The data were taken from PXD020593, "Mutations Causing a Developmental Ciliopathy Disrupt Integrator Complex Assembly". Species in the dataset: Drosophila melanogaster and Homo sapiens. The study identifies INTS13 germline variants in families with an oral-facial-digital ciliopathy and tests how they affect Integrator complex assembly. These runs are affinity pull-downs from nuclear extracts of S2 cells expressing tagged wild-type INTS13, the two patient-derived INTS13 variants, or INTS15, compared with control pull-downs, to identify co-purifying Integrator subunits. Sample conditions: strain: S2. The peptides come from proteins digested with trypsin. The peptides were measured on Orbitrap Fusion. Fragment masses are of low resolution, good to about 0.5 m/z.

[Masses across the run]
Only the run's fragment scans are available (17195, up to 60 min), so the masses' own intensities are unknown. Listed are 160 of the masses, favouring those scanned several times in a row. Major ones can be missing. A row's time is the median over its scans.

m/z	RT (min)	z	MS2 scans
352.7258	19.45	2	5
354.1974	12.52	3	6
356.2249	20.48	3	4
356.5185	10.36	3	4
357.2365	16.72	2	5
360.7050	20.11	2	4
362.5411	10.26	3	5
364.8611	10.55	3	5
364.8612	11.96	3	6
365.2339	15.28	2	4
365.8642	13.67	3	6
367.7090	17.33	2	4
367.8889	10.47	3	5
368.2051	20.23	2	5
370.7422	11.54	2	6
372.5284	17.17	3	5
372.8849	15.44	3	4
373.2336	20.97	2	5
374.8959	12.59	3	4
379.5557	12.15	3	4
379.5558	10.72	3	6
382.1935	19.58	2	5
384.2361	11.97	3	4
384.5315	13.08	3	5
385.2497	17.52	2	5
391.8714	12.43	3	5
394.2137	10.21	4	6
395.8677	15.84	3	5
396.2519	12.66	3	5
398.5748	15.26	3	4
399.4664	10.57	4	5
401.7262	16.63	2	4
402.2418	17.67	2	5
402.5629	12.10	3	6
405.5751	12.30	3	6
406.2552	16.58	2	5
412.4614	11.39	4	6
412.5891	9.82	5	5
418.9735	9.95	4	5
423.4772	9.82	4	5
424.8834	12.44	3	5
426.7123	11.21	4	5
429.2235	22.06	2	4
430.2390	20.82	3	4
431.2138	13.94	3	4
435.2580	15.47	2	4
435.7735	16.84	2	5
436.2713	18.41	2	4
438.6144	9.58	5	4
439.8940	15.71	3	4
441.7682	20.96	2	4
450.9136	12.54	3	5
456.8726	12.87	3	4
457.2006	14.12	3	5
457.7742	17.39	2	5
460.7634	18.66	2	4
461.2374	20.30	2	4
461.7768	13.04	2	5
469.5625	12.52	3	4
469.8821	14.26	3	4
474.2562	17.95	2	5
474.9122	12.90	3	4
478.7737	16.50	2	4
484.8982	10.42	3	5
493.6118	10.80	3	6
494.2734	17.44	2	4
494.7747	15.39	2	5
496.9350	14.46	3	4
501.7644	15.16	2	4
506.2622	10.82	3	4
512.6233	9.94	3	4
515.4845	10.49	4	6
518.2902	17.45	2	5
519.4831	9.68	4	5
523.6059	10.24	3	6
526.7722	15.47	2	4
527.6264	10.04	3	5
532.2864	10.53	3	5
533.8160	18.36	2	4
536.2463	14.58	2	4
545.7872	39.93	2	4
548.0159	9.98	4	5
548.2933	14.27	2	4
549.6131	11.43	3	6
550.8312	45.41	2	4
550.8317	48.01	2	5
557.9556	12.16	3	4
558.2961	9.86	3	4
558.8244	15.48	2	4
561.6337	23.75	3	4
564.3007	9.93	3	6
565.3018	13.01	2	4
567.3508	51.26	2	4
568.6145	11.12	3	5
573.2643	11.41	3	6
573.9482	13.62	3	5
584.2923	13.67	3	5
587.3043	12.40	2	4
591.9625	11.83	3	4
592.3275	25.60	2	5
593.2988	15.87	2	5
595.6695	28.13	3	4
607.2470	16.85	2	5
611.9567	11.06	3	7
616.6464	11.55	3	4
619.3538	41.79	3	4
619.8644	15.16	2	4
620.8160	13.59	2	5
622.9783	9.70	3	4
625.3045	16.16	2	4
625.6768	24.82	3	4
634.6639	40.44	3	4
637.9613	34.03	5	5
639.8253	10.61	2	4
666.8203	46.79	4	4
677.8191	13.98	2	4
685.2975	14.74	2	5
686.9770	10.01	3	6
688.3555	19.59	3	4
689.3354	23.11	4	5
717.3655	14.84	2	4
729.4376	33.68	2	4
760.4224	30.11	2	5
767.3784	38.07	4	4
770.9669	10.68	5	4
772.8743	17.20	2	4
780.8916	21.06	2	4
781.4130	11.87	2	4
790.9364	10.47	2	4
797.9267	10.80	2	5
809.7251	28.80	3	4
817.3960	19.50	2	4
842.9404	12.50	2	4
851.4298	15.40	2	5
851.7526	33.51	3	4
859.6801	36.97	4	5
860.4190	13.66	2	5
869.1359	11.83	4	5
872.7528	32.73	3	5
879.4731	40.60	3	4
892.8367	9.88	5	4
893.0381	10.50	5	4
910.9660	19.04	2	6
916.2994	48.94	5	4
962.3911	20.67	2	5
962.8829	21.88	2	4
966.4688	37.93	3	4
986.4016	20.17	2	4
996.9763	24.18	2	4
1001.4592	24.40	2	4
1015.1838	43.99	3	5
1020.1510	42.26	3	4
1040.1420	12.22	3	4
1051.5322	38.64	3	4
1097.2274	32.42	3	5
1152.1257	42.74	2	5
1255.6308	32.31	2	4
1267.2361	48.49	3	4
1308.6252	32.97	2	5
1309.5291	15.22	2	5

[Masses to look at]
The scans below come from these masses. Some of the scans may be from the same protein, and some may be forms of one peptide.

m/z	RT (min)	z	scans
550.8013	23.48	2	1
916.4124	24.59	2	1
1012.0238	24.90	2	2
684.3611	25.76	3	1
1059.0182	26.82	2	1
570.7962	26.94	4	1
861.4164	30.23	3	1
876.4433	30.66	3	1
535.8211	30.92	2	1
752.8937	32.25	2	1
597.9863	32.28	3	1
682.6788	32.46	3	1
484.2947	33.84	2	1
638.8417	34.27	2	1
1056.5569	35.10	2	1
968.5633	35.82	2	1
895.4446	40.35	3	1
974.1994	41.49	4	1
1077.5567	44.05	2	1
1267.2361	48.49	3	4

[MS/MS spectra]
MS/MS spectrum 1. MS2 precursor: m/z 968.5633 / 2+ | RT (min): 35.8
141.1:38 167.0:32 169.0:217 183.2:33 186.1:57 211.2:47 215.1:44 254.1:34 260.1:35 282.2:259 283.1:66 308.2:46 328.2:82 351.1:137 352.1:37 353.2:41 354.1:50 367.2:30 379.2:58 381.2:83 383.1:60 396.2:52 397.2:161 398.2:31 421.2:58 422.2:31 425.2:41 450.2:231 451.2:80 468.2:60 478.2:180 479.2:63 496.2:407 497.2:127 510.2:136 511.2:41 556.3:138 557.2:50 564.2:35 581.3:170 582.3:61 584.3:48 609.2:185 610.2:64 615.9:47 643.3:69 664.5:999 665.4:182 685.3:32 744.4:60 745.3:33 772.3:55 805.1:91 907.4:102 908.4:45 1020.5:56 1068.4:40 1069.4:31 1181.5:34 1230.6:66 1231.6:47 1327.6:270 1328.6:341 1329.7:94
Possible sequences:
  VDLPALPPLLYTSPAQLK [confident, 99%]
Explained peaks: 215.1 b(2) | 260.1 y(2) | 328.2 b(3) | 397.2 a(4) | 425.2 b(4) | 468.2 a(5) | 478.2 b(5)-H2O | 496.2 b(5) | 497.2 b(5) M+1 | 556.3 y(5) | 557.2 y(5) M+1 | 581.3 a(6) | 609.2 b(6) | 610.2 b(6) M+1 | 615.9 y(11)^2 | 643.3 y(6) | 664.5 y(12)^2 | 744.4 y(7) | 745.3 y(7) M+1 | 805.1 y(15)^2 | 907.4 y(8) | 908.4 y(8) M+1 | 1020.5 y(9) | 1230.6 y(11) | 1231.6 y(11) M+1 | 1327.6 y(12)

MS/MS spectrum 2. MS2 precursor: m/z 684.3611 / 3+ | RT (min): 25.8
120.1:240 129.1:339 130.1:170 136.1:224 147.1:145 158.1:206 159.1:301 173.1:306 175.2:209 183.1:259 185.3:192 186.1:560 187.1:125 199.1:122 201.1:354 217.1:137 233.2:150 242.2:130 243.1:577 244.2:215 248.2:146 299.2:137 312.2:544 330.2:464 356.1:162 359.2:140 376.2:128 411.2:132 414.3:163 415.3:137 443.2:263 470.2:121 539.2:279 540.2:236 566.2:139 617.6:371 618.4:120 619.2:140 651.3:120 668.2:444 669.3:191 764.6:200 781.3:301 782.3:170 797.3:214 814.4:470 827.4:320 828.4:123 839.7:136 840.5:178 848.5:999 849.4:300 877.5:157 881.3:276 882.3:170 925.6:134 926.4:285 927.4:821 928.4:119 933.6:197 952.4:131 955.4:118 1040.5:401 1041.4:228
Possible sequences:
  NAGLPAKDFENLLQEVHR [confident, 99%]
Explained peaks: 120.1 immonium F | 158.1 a(2) or y(1)-NH3 | 175.2 y(1) | 186.1 b(2) | 243.1 b(3) | 312.2 y(2) | 356.1 b(4) | 411.2 y(3) | 566.2 y(14)^3 | 651.3 y(5)-NH3 | 668.2 y(5) | 669.3 y(5) M+1 | 764.6 y(12)^2 | 781.3 y(6) | 782.3 y(6) M+1 | 848.5 y(14)^2 | 877.5 y(7)-NH3 | 933.6 y(16)^2

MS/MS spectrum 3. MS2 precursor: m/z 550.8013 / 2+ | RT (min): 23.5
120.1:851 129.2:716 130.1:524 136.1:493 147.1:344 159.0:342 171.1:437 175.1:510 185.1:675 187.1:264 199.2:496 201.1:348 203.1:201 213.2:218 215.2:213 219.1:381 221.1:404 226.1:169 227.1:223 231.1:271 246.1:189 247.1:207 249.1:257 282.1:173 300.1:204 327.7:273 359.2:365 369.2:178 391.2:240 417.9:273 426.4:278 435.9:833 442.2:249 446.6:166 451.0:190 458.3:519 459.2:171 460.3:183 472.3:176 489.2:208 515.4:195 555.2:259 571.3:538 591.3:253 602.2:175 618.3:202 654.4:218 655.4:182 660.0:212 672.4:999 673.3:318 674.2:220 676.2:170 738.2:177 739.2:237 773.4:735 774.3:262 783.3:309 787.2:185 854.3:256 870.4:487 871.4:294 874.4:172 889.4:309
Possible sequences:
  DDPTTLVLAR [confident, 99%]
Explained peaks: 175.1 y(1) | 203.1 a(2) | 231.1 b(2) | 246.1 y(2) | 300.1 a(3) | 359.2 y(3) | 435.9 y(8)^2 | 458.3 y(4) | 459.2 y(4) M+1 | 571.3 y(5) | 672.4 y(6) | 673.3 y(6) M+1 | 773.4 y(7) | 774.3 y(7) M+1 | 870.4 y(8) | 871.4 y(8) M+1

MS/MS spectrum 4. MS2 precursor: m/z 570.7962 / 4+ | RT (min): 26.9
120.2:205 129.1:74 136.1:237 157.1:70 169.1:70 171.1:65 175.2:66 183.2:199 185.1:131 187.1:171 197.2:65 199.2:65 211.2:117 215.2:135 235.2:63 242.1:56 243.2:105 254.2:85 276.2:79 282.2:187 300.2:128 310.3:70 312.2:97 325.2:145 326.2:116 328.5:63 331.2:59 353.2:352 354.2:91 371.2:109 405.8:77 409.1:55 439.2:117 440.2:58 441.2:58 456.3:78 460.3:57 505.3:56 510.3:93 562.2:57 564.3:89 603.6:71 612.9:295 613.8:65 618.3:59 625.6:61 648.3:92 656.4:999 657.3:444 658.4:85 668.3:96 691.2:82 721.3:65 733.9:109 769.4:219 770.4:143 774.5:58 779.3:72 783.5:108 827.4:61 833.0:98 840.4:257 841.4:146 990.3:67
Possible sequences:
  ELYPIVVIEPHTDFSVEHR [confident, 99%]
Explained peaks: 120.2 immonium F | 136.1 immonium Y | 175.2 y(1) | 215.2 a(2) | 243.2 b(2) | 312.2 y(2) | 441.2 y(3) | 564.3 y(9)^2 | 612.9 y(10)^2 | 668.3 y(11)-H2O^2 | 733.9 y(12)^2 | 783.5 y(13)^2 | 827.4 b(14)^2 | 833.0 y(14)^2 | 990.3 y(8)

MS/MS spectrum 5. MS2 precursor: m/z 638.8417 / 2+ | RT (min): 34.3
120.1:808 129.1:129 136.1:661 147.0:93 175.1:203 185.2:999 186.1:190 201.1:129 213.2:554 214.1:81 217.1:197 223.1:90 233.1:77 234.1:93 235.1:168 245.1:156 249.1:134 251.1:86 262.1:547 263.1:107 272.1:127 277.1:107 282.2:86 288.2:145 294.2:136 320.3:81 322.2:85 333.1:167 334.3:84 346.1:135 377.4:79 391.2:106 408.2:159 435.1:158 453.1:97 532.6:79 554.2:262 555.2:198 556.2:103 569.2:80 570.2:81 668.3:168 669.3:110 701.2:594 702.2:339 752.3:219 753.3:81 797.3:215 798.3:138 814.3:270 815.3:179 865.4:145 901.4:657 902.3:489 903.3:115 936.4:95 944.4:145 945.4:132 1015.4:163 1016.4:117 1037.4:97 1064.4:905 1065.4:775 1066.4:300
Possible sequences:
  VLYSLFTMFR [confident, 99%]
Explained peaks: 120.1 immonium F | 136.1 immonium Y | 175.1 y(1) | 185.2 a(2) | 213.2 b(2) | 322.2 y(2) | 435.1 y(3)-H2O or a(4) | 453.1 y(3) | 532.6 y(8)^2 | 554.2 y(4) | 701.2 y(5) | 702.2 y(5) M+1 | 797.3 y(6)-NH3 | 798.3 y(6)-NH3 M+1 | 814.3 y(6) | 815.3 y(6) M+1 | 901.4 y(7) | 1064.4 y(8) | 1065.4 y(8) M+1

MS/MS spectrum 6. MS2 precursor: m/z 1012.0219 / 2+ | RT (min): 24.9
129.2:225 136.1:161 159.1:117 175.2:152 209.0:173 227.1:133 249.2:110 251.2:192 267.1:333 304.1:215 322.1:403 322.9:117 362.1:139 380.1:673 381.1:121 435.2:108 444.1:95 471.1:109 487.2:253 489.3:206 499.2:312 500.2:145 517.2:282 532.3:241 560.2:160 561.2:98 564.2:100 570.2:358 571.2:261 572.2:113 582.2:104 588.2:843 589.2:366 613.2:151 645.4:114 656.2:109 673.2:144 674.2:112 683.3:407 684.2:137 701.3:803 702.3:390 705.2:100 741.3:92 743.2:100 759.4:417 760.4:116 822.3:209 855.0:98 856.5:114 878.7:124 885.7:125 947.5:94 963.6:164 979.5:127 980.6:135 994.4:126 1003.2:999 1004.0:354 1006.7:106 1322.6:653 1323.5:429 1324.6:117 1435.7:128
Possible sequences:
  EHLHAIPSYTDNLPIFR [confident, 99%]
Explained peaks: 136.1 immonium Y | 175.2 y(1) | 249.2 b(2)-H2O | 267.1 b(2) | 304.1 y(2)-H2O | 322.1 y(2) | 362.1 b(3)-H2O | 380.1 b(3) | 381.1 b(3) M+1 | 435.2 y(3) | 489.3 a(4) | 499.2 b(4)-H2O | 517.2 b(4) | 532.3 y(4) | 560.2 a(5) | 570.2 b(5)-H2O | 588.2 b(5) | 589.2 b(5) M+1 | 613.2 y(10)^2 | 645.4 y(5) | 683.3 b(6)-H2O | 684.2 b(6)-H2O M+1 | 701.3 b(6) | 702.3 b(6) M+1 | 759.4 y(6) | 760.4 y(6) M+1 | 822.3 y(14)^2 | 856.5 y(7)-H2O | 947.5 y(16)^2 | 1003.2 precursor-H2O^2 | 1322.6 y(11) | 1323.5 y(11) M+1 | 1435.7 y(12)

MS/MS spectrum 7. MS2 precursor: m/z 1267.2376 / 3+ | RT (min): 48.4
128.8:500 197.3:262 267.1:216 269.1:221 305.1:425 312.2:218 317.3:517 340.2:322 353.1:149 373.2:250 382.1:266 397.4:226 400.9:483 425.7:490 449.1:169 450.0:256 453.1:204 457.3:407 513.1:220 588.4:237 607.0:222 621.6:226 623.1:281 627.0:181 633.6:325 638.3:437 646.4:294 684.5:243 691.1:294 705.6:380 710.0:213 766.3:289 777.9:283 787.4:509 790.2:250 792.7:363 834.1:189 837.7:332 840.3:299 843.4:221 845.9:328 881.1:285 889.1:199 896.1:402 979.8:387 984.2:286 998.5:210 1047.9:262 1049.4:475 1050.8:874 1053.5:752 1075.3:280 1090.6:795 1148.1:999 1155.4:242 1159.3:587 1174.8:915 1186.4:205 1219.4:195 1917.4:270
Possible sequences: unassigned

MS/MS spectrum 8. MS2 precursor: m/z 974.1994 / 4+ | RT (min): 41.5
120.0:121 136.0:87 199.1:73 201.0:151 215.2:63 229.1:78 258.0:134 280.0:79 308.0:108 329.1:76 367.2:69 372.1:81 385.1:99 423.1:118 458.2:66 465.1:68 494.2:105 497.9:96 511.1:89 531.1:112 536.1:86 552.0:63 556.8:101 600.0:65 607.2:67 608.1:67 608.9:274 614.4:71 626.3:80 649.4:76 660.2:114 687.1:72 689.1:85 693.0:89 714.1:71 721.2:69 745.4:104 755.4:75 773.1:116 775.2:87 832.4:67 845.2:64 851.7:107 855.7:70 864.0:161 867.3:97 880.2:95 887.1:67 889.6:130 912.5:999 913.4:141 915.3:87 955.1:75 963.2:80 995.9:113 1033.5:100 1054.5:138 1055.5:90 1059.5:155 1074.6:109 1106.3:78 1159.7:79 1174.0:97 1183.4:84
Possible sequences: no confident match

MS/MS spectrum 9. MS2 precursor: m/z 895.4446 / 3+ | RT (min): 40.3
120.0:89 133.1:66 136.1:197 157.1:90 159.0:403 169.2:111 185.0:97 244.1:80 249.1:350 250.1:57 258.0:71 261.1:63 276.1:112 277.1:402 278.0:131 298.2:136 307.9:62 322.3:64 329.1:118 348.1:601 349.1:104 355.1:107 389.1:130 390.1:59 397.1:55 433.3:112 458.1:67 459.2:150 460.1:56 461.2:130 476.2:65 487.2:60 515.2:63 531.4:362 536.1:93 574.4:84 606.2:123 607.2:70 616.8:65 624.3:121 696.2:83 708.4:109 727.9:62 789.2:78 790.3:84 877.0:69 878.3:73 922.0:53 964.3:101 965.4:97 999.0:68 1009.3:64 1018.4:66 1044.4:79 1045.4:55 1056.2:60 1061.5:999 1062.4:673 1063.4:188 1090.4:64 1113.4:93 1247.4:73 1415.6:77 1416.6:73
Possible sequences:
  LYALIDC(cam)LFC(cam)PAWPSSALFHFR [confident, 99%]
Explained peaks: 120.0 immonium F | 136.1 immonium Y | 157.1 y(1)-H2O | 159.0 immonium W | 249.1 a(2) | 277.1 b(2) | 348.1 b(3) | 433.3 a(4) | 459.2 y(3) | 460.1 y(3) M+1 | 461.2 b(4) | 531.4 y(9)^2 | 574.4 b(5) | 606.2 y(4) | 624.3 y(10)^2 | 708.4 y(12)^2 | 790.3 y(6) | 964.3 y(8) | 1044.4 y(9)-NH3 | 1045.4 y(9)-NH3 M+1 | 1061.5 y(9) | 1062.4 y(9) M+1 | 1113.4 b(19)^2 | 1247.4 y(10) | 1415.6 y(12) | 1416.6 y(12) M+1

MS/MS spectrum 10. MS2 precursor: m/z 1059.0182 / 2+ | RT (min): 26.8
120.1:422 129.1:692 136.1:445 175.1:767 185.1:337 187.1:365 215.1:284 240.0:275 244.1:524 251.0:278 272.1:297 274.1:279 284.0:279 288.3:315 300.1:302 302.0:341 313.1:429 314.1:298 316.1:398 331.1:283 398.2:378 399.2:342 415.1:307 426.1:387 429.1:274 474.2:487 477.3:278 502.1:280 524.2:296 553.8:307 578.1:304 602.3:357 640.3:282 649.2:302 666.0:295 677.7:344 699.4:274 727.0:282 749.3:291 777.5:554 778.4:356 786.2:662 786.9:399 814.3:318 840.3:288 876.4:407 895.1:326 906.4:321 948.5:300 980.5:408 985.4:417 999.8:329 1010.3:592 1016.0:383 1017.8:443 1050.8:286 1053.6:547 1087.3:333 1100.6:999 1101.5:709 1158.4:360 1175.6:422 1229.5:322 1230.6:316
Possible sequences:
  ENSLLEQQNDAC(cam)LQSLVR [fairly confident, 90%]
Explained peaks: 175.1 y(1) | 244.1 b(2) | 274.1 y(2) | 313.1 b(3)-H2O | 331.1 b(3) | 474.2 y(4) | 602.3 y(5) | 814.3 b(7) | 1050.8 precursor-NH3^2 | 1175.6 y(10)

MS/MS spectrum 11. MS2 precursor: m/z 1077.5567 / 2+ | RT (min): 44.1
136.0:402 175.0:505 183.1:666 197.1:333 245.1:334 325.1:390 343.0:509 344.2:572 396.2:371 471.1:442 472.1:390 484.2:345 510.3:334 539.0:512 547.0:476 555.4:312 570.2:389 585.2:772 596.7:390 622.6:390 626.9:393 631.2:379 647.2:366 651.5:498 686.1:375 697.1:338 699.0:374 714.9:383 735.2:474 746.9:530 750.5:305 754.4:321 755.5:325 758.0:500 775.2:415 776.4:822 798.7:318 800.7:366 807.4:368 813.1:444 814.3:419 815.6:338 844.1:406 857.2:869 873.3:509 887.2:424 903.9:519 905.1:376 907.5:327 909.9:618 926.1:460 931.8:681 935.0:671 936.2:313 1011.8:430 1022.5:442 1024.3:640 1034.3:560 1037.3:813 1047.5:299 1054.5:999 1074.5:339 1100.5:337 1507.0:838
Possible sequences:
  (ac)-MLPFVQENVPEMLLQPAR [fairly confident, 90%]
Explained peaks: 175.0 y(1) | 325.1 y(3)-H2O | 343.0 y(3) | 471.1 y(4) | 697.1 y(6) | 699.0 y(12)^2 | 887.2 b(7) | 1054.5 y(9) | 1100.5 b(9)

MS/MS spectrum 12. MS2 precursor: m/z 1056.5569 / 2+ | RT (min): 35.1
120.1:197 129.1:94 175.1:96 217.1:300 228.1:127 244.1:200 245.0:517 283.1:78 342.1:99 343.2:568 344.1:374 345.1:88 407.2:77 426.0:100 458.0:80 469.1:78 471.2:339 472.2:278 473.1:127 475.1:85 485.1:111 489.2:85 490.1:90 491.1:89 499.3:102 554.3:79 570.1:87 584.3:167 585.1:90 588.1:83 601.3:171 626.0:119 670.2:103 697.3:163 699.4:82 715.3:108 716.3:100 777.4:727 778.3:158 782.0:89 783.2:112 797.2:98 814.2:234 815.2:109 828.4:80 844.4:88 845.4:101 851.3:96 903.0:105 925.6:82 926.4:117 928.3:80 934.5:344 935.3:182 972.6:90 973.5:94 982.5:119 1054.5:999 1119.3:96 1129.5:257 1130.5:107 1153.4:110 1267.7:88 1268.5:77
Relative to scan 11, the neutral mass is about 42.00 Da lighter. The peaks in common include that scan's y(1), y(3), y(4), y(6) and y(9). Shifted by that mass: that scan's b(7) to 845.4.
Possible sequences:
  MLPFVQENVPEMLLQPAR [confident, 99%]
Explained peaks: 120.1 immonium F | 175.1 y(1) | 217.1 a(2) | 228.1 y(2)-H2O | 245.0 b(2) | 342.1 b(3) | 343.2 y(3) | 471.2 y(4) | 489.2 b(4) | 570.1 b(5)-H2O | 584.3 y(5) | 588.1 b(5) | 697.3 y(6) | 699.4 b(6)-NH3 | 716.3 b(6) | 828.4 y(7) | 845.4 b(7) | 934.5 y(16)^2 | 1054.5 y(9) | 1267.7 y(11) | 1268.5 y(11) M+1

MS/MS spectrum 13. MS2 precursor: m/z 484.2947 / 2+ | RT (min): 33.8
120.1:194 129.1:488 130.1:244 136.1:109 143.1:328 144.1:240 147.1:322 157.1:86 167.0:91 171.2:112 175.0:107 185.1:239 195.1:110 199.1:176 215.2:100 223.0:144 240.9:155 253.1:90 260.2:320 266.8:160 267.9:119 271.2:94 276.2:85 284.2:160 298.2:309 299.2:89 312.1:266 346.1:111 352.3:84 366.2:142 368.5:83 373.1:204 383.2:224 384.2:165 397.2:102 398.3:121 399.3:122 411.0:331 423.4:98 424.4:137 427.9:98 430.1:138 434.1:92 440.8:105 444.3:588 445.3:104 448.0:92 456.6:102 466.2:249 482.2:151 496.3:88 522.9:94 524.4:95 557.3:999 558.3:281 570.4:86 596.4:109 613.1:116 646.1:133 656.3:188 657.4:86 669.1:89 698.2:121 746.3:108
Possible sequences:
  (pyro)-QEAVLALIK [confident, 99%]
Explained peaks: 129.1 y(1)-H2O | 147.1 y(1) | 223.0 b(2)-H2O | 240.9 b(2) | 260.2 y(2) | 284.2 a(3) | 312.1 b(3) | 373.1 y(3) | 411.0 b(4) | 444.3 y(4) | 445.3 y(4) M+1 | 557.3 y(5) | 558.3 y(5) M+1 | 656.3 y(6) | 657.4 y(6) M+1

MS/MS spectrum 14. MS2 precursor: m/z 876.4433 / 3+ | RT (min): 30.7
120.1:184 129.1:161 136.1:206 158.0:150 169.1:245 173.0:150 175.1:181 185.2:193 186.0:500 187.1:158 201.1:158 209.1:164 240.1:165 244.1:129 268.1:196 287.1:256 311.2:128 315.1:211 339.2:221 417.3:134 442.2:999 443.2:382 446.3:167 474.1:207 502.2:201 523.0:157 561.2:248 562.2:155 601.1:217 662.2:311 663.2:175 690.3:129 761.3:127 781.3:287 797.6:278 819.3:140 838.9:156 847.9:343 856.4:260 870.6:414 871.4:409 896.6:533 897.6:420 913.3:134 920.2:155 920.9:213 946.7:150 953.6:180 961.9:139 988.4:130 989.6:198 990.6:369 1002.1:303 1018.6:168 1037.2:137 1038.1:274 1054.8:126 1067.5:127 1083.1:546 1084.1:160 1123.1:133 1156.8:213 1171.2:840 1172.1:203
Possible sequences:
  NATPGLAYVFAFQDDQSLKDVTAR [fairly confident, 90%]
Explained peaks: 120.1 immonium F | 136.1 immonium Y | 158.0 a(2) or y(1)-NH3 | 169.1 b(2)-NH3 | 175.1 y(1) | 186.0 b(2) | 287.1 b(3) | 446.3 y(4) | 561.2 y(5) | 781.3 y(21)^3 | 797.6 y(14)^2 | 913.3 b(17)^2 | 920.9 y(16)^2 | 1002.1 y(17)^2 | 1171.2 y(21)^2

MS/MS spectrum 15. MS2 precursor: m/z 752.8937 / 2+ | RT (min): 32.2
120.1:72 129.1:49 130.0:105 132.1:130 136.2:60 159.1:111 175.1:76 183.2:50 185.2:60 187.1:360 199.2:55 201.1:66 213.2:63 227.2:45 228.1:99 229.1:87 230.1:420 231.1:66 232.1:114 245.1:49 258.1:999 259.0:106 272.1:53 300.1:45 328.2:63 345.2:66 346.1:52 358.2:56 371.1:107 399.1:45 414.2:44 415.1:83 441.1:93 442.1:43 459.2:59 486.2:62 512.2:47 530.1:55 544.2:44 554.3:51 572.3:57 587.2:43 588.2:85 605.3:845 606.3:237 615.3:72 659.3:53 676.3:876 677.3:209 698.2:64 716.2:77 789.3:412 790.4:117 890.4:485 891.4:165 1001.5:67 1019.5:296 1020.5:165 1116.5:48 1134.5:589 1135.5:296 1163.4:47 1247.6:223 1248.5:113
Possible sequences:
  AWLDETIAPYLGR [confident, 99%]
Explained peaks: 159.1 immonium W | 175.1 y(1) | 230.1 a(2) | 232.1 y(2) | 258.1 b(2) | 328.2 y(3)-NH3 | 345.2 y(3) | 371.1 b(3) | 486.2 b(4) | 588.2 y(5)-NH3 | 605.3 y(5) | 606.3 y(5) M+1 | 615.3 b(5) | 659.3 y(6)-NH3 | 676.3 y(6) | 677.3 y(6) M+1 | 698.2 b(6)-H2O | 716.2 b(6) | 789.3 y(7) | 790.4 y(7) M+1 | 890.4 y(8) | 891.4 y(8) M+1 | 1001.5 y(9)-H2O | 1019.5 y(9) | 1020.5 y(9) M+1 | 1116.5 y(10)-H2O | 1134.5 y(10) | 1135.5 y(10) M+1 | 1247.6 y(11) | 1248.5 y(11) M+1

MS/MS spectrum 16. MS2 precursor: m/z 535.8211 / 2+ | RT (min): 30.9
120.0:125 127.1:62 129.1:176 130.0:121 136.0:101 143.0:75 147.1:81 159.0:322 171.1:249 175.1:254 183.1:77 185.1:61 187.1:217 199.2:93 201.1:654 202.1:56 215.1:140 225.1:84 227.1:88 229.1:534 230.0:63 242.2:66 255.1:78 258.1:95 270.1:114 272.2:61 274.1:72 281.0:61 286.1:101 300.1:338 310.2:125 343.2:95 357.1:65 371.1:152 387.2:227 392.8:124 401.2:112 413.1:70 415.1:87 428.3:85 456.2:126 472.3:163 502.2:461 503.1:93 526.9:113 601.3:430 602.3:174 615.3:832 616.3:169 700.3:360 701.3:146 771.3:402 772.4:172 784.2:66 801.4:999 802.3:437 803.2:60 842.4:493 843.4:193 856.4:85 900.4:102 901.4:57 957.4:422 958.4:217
Possible sequences:
  LGVWLDLVR [confident, 99%]
Explained peaks: 143.0 a(2) | 159.0 immonium W | 171.1 b(2) | 175.1 y(1) | 242.2 a(3) | 270.1 b(3) | 274.1 y(2) | 387.2 y(3) | 401.2 y(6)^2 | 456.2 b(4) | 502.2 y(4) | 503.1 y(4) M+1 | 526.9 precursor-H2O^2 | 615.3 y(5) | 616.3 y(5) M+1 | 801.4 y(6) | 802.3 y(6) M+1 | 900.4 y(7) | 901.4 y(7) M+1 | 957.4 y(8) | 958.4 y(8) M+1

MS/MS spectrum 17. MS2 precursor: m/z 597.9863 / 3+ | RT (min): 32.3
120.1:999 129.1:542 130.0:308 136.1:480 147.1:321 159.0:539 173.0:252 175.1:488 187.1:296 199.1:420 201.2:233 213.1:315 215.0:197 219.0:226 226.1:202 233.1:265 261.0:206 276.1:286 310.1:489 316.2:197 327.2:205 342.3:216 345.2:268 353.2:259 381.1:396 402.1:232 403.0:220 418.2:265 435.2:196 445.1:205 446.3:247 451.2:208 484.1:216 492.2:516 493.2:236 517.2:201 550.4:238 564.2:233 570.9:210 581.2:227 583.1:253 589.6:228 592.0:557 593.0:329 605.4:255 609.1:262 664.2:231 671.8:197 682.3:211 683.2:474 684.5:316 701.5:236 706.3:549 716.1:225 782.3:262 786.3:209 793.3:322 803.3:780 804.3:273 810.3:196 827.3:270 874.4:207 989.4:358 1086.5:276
Possible sequences:
  FQGLYPPDAPTLGFIR [confident, 99%]
Explained peaks: 120.1 immonium F | 136.1 immonium Y | 175.1 y(1) | 276.1 b(2) | 418.2 y(3)-NH3 or a(4) | 435.2 y(3) | 446.3 b(4) | 492.2 y(4) | 581.2 a(5) | 592.0 precursor-H2O^3 | 605.4 y(5) | 609.1 b(5) | 706.3 y(6) | 786.3 b(7)-NH3 or y(7)-NH3 | 803.3 b(7) | 804.3 b(7) M+1 | 874.4 y(8) | 989.4 b(9) or y(9) | 1086.5 y(10) or b(10)

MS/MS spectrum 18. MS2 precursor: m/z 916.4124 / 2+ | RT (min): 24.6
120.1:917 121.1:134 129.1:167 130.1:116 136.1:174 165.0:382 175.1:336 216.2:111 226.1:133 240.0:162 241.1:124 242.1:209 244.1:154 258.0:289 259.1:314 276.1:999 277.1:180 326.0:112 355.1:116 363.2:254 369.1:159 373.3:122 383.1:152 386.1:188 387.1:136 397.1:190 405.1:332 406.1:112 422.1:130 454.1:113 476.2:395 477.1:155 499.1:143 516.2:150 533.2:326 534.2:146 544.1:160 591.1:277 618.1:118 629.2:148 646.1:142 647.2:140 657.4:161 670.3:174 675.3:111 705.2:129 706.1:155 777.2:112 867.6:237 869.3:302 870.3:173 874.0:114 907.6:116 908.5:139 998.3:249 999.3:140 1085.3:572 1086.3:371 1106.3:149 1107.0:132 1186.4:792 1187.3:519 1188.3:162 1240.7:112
Possible sequences:
  FQEQITSEYDDLGMR [confident, 99%]
Explained peaks: 136.1 immonium Y | 175.1 y(1) | 258.0 b(2)-H2O | 259.1 b(2)-NH3 | 276.1 b(2) | 363.2 y(3) | 405.1 b(3) | 406.1 b(3) M+1 | 476.2 y(4) | 477.1 y(4) M+1 | 516.2 b(4)-NH3 | 533.2 b(4) | 534.2 b(4) M+1 | 591.1 y(5) | 629.2 b(5)-NH3 | 646.1 b(5) | 706.1 y(6) | 869.3 y(7) | 870.3 y(7) M+1 | 907.6 precursor-H2O^2 | 998.3 y(8) | 999.3 y(8) M+1 | 1085.3 y(9) | 1086.3 y(9) M+1 | 1186.4 y(10) | 1187.3 y(10) M+1

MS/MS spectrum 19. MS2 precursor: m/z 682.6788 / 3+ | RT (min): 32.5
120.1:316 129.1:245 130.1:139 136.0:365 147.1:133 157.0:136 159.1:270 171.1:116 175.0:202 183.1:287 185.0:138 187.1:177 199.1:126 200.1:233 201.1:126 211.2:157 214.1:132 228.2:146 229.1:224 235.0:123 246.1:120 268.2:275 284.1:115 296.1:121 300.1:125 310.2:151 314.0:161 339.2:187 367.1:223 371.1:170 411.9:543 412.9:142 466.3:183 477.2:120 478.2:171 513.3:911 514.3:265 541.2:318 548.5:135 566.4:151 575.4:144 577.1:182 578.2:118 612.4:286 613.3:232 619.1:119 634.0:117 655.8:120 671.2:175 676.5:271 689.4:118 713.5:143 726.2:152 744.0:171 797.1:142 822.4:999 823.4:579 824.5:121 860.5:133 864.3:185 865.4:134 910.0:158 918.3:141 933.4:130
Possible sequences:
  DSEGC(cam)TFLDAQPLVPAVVK [fairly confident, 90%]
Explained peaks: 120.1 immonium F | 129.1 y(1)-H2O | 147.1 y(1) | 175.0 a(2) | 185.0 b(2)-H2O | 228.2 y(2)-H2O | 229.1 y(2)-NH3 | 246.1 y(2) | 314.0 b(3)-H2O | 371.1 b(4)-H2O | 411.9 y(8)^2 | 513.3 y(5) | 514.3 y(5) M+1 | 612.4 y(6) | 797.1 b(7) | 822.4 y(8) | 823.4 y(8) M+1

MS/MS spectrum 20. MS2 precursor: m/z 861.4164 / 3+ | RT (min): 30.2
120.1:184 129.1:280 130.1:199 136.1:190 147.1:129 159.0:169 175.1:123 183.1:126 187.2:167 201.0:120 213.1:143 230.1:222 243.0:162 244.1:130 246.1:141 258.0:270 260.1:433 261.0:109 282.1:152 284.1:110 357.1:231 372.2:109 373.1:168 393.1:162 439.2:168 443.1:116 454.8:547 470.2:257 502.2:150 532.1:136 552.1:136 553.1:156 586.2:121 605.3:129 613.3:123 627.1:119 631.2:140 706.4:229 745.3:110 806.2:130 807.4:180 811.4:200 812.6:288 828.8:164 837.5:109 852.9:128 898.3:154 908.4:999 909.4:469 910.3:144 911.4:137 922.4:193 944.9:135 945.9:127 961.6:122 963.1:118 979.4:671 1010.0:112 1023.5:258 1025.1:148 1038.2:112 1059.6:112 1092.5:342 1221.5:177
Possible sequences:
  QEPTDEKVDWSMLDPPEDLPLK [fairly confident, 90%]
Explained peaks: 129.1 y(1)-H2O | 147.1 y(1) | 159.0 immonium W | 230.1 a(2) | 258.0 b(2) | 260.1 y(2) | 357.1 y(3) | 454.8 y(8)^2 | 470.2 y(4) | 811.4 y(7) | 828.8 y(14)^2 or b(14)-H2O^2 | 908.4 y(8) | 909.4 y(8) M+1 | 1023.5 y(9)

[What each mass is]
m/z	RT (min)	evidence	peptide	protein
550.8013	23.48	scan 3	DDPTTLVLAR	Uncharacterized protein (C5I7B3)
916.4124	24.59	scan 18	FQEQITSEYDDLGMR	parvin
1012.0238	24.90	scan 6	EHLHAIPSYTDNLPIFR	LD40415p (Q9VMM4)
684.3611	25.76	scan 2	NAGLPAKDFENLLQEVHR	Uncharacterized protein (C5I7B3)
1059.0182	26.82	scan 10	ENSLLEQQNDAC(cam)LQSLVR	LD40415p (Q9VMM4)
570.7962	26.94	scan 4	ELYPIVVIEPHTDFSVEHR	Uncharacterized protein (C5I7B3)
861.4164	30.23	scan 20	QEPTDEKVDWSMLDPPEDLPLK	Uncharacterized protein (C5I7B3)
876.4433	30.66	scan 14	NATPGLAYVFAFQDDQSLKDVTAR	Xpc
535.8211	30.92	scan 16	LGVWLDLVR	neb
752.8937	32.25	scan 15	AWLDETIAPYLGR	Xpc
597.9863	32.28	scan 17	FQGLYPPDAPTLGFIR	Xpc
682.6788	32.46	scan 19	DSEGC(cam)TFLDAQPLVPAVVK	LD40415p (Q9VMM4)
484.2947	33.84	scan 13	(pyro)-QEAVLALIK	LD40415p (Q9VMM4)
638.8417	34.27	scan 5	VLYSLFTMFR	parvin
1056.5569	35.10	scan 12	MLPFVQENVPEMLLQPAR	Uncharacterized protein (C5I7B3)
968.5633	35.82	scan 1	VDLPALPPLLYTSPAQLK	LD40415p (Q9VMM4)
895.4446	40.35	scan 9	LYALIDC(cam)LFC(cam)PAWPSSALFHFR	LD40415p (Q9VMM4)
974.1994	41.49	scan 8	unknown	-
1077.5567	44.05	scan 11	(ac)-MLPFVQENVPEMLLQPAR	Uncharacterized protein (C5I7B3)
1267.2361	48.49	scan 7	unknown	-

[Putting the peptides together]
- Scans 1, 6, 9, 10, 13 and 19: 6 peptides of LD40415p (Dmel\CG14005, Q9VMM4). These scans cover residues 26-42, 90-111, 123-140, 144-162, 265-282 and 301-309 of its 317 residues.
- Scans 2, 3, 4, 11, 12 and 20: 5 peptides of Uncharacterized protein (CG9114, C5I7B3). These scans cover residues 1-18, 32-41, 85-106, 193-210 and 286-304 of its 621 residues.
- Scans 5 and 18: 2 peptides of GH23568p (parvin, Q9VWD0). These scans cover residues 225-239 and 355-364 of its 367 residues.
- Scans 14, 15 and 17: 3 peptides of DNA repair protein complementing XP-C cells homolog (Xpc, Q24595). These scans cover residues 991-1014, 1031-1043 and 1086-1101 of its 1293 residues.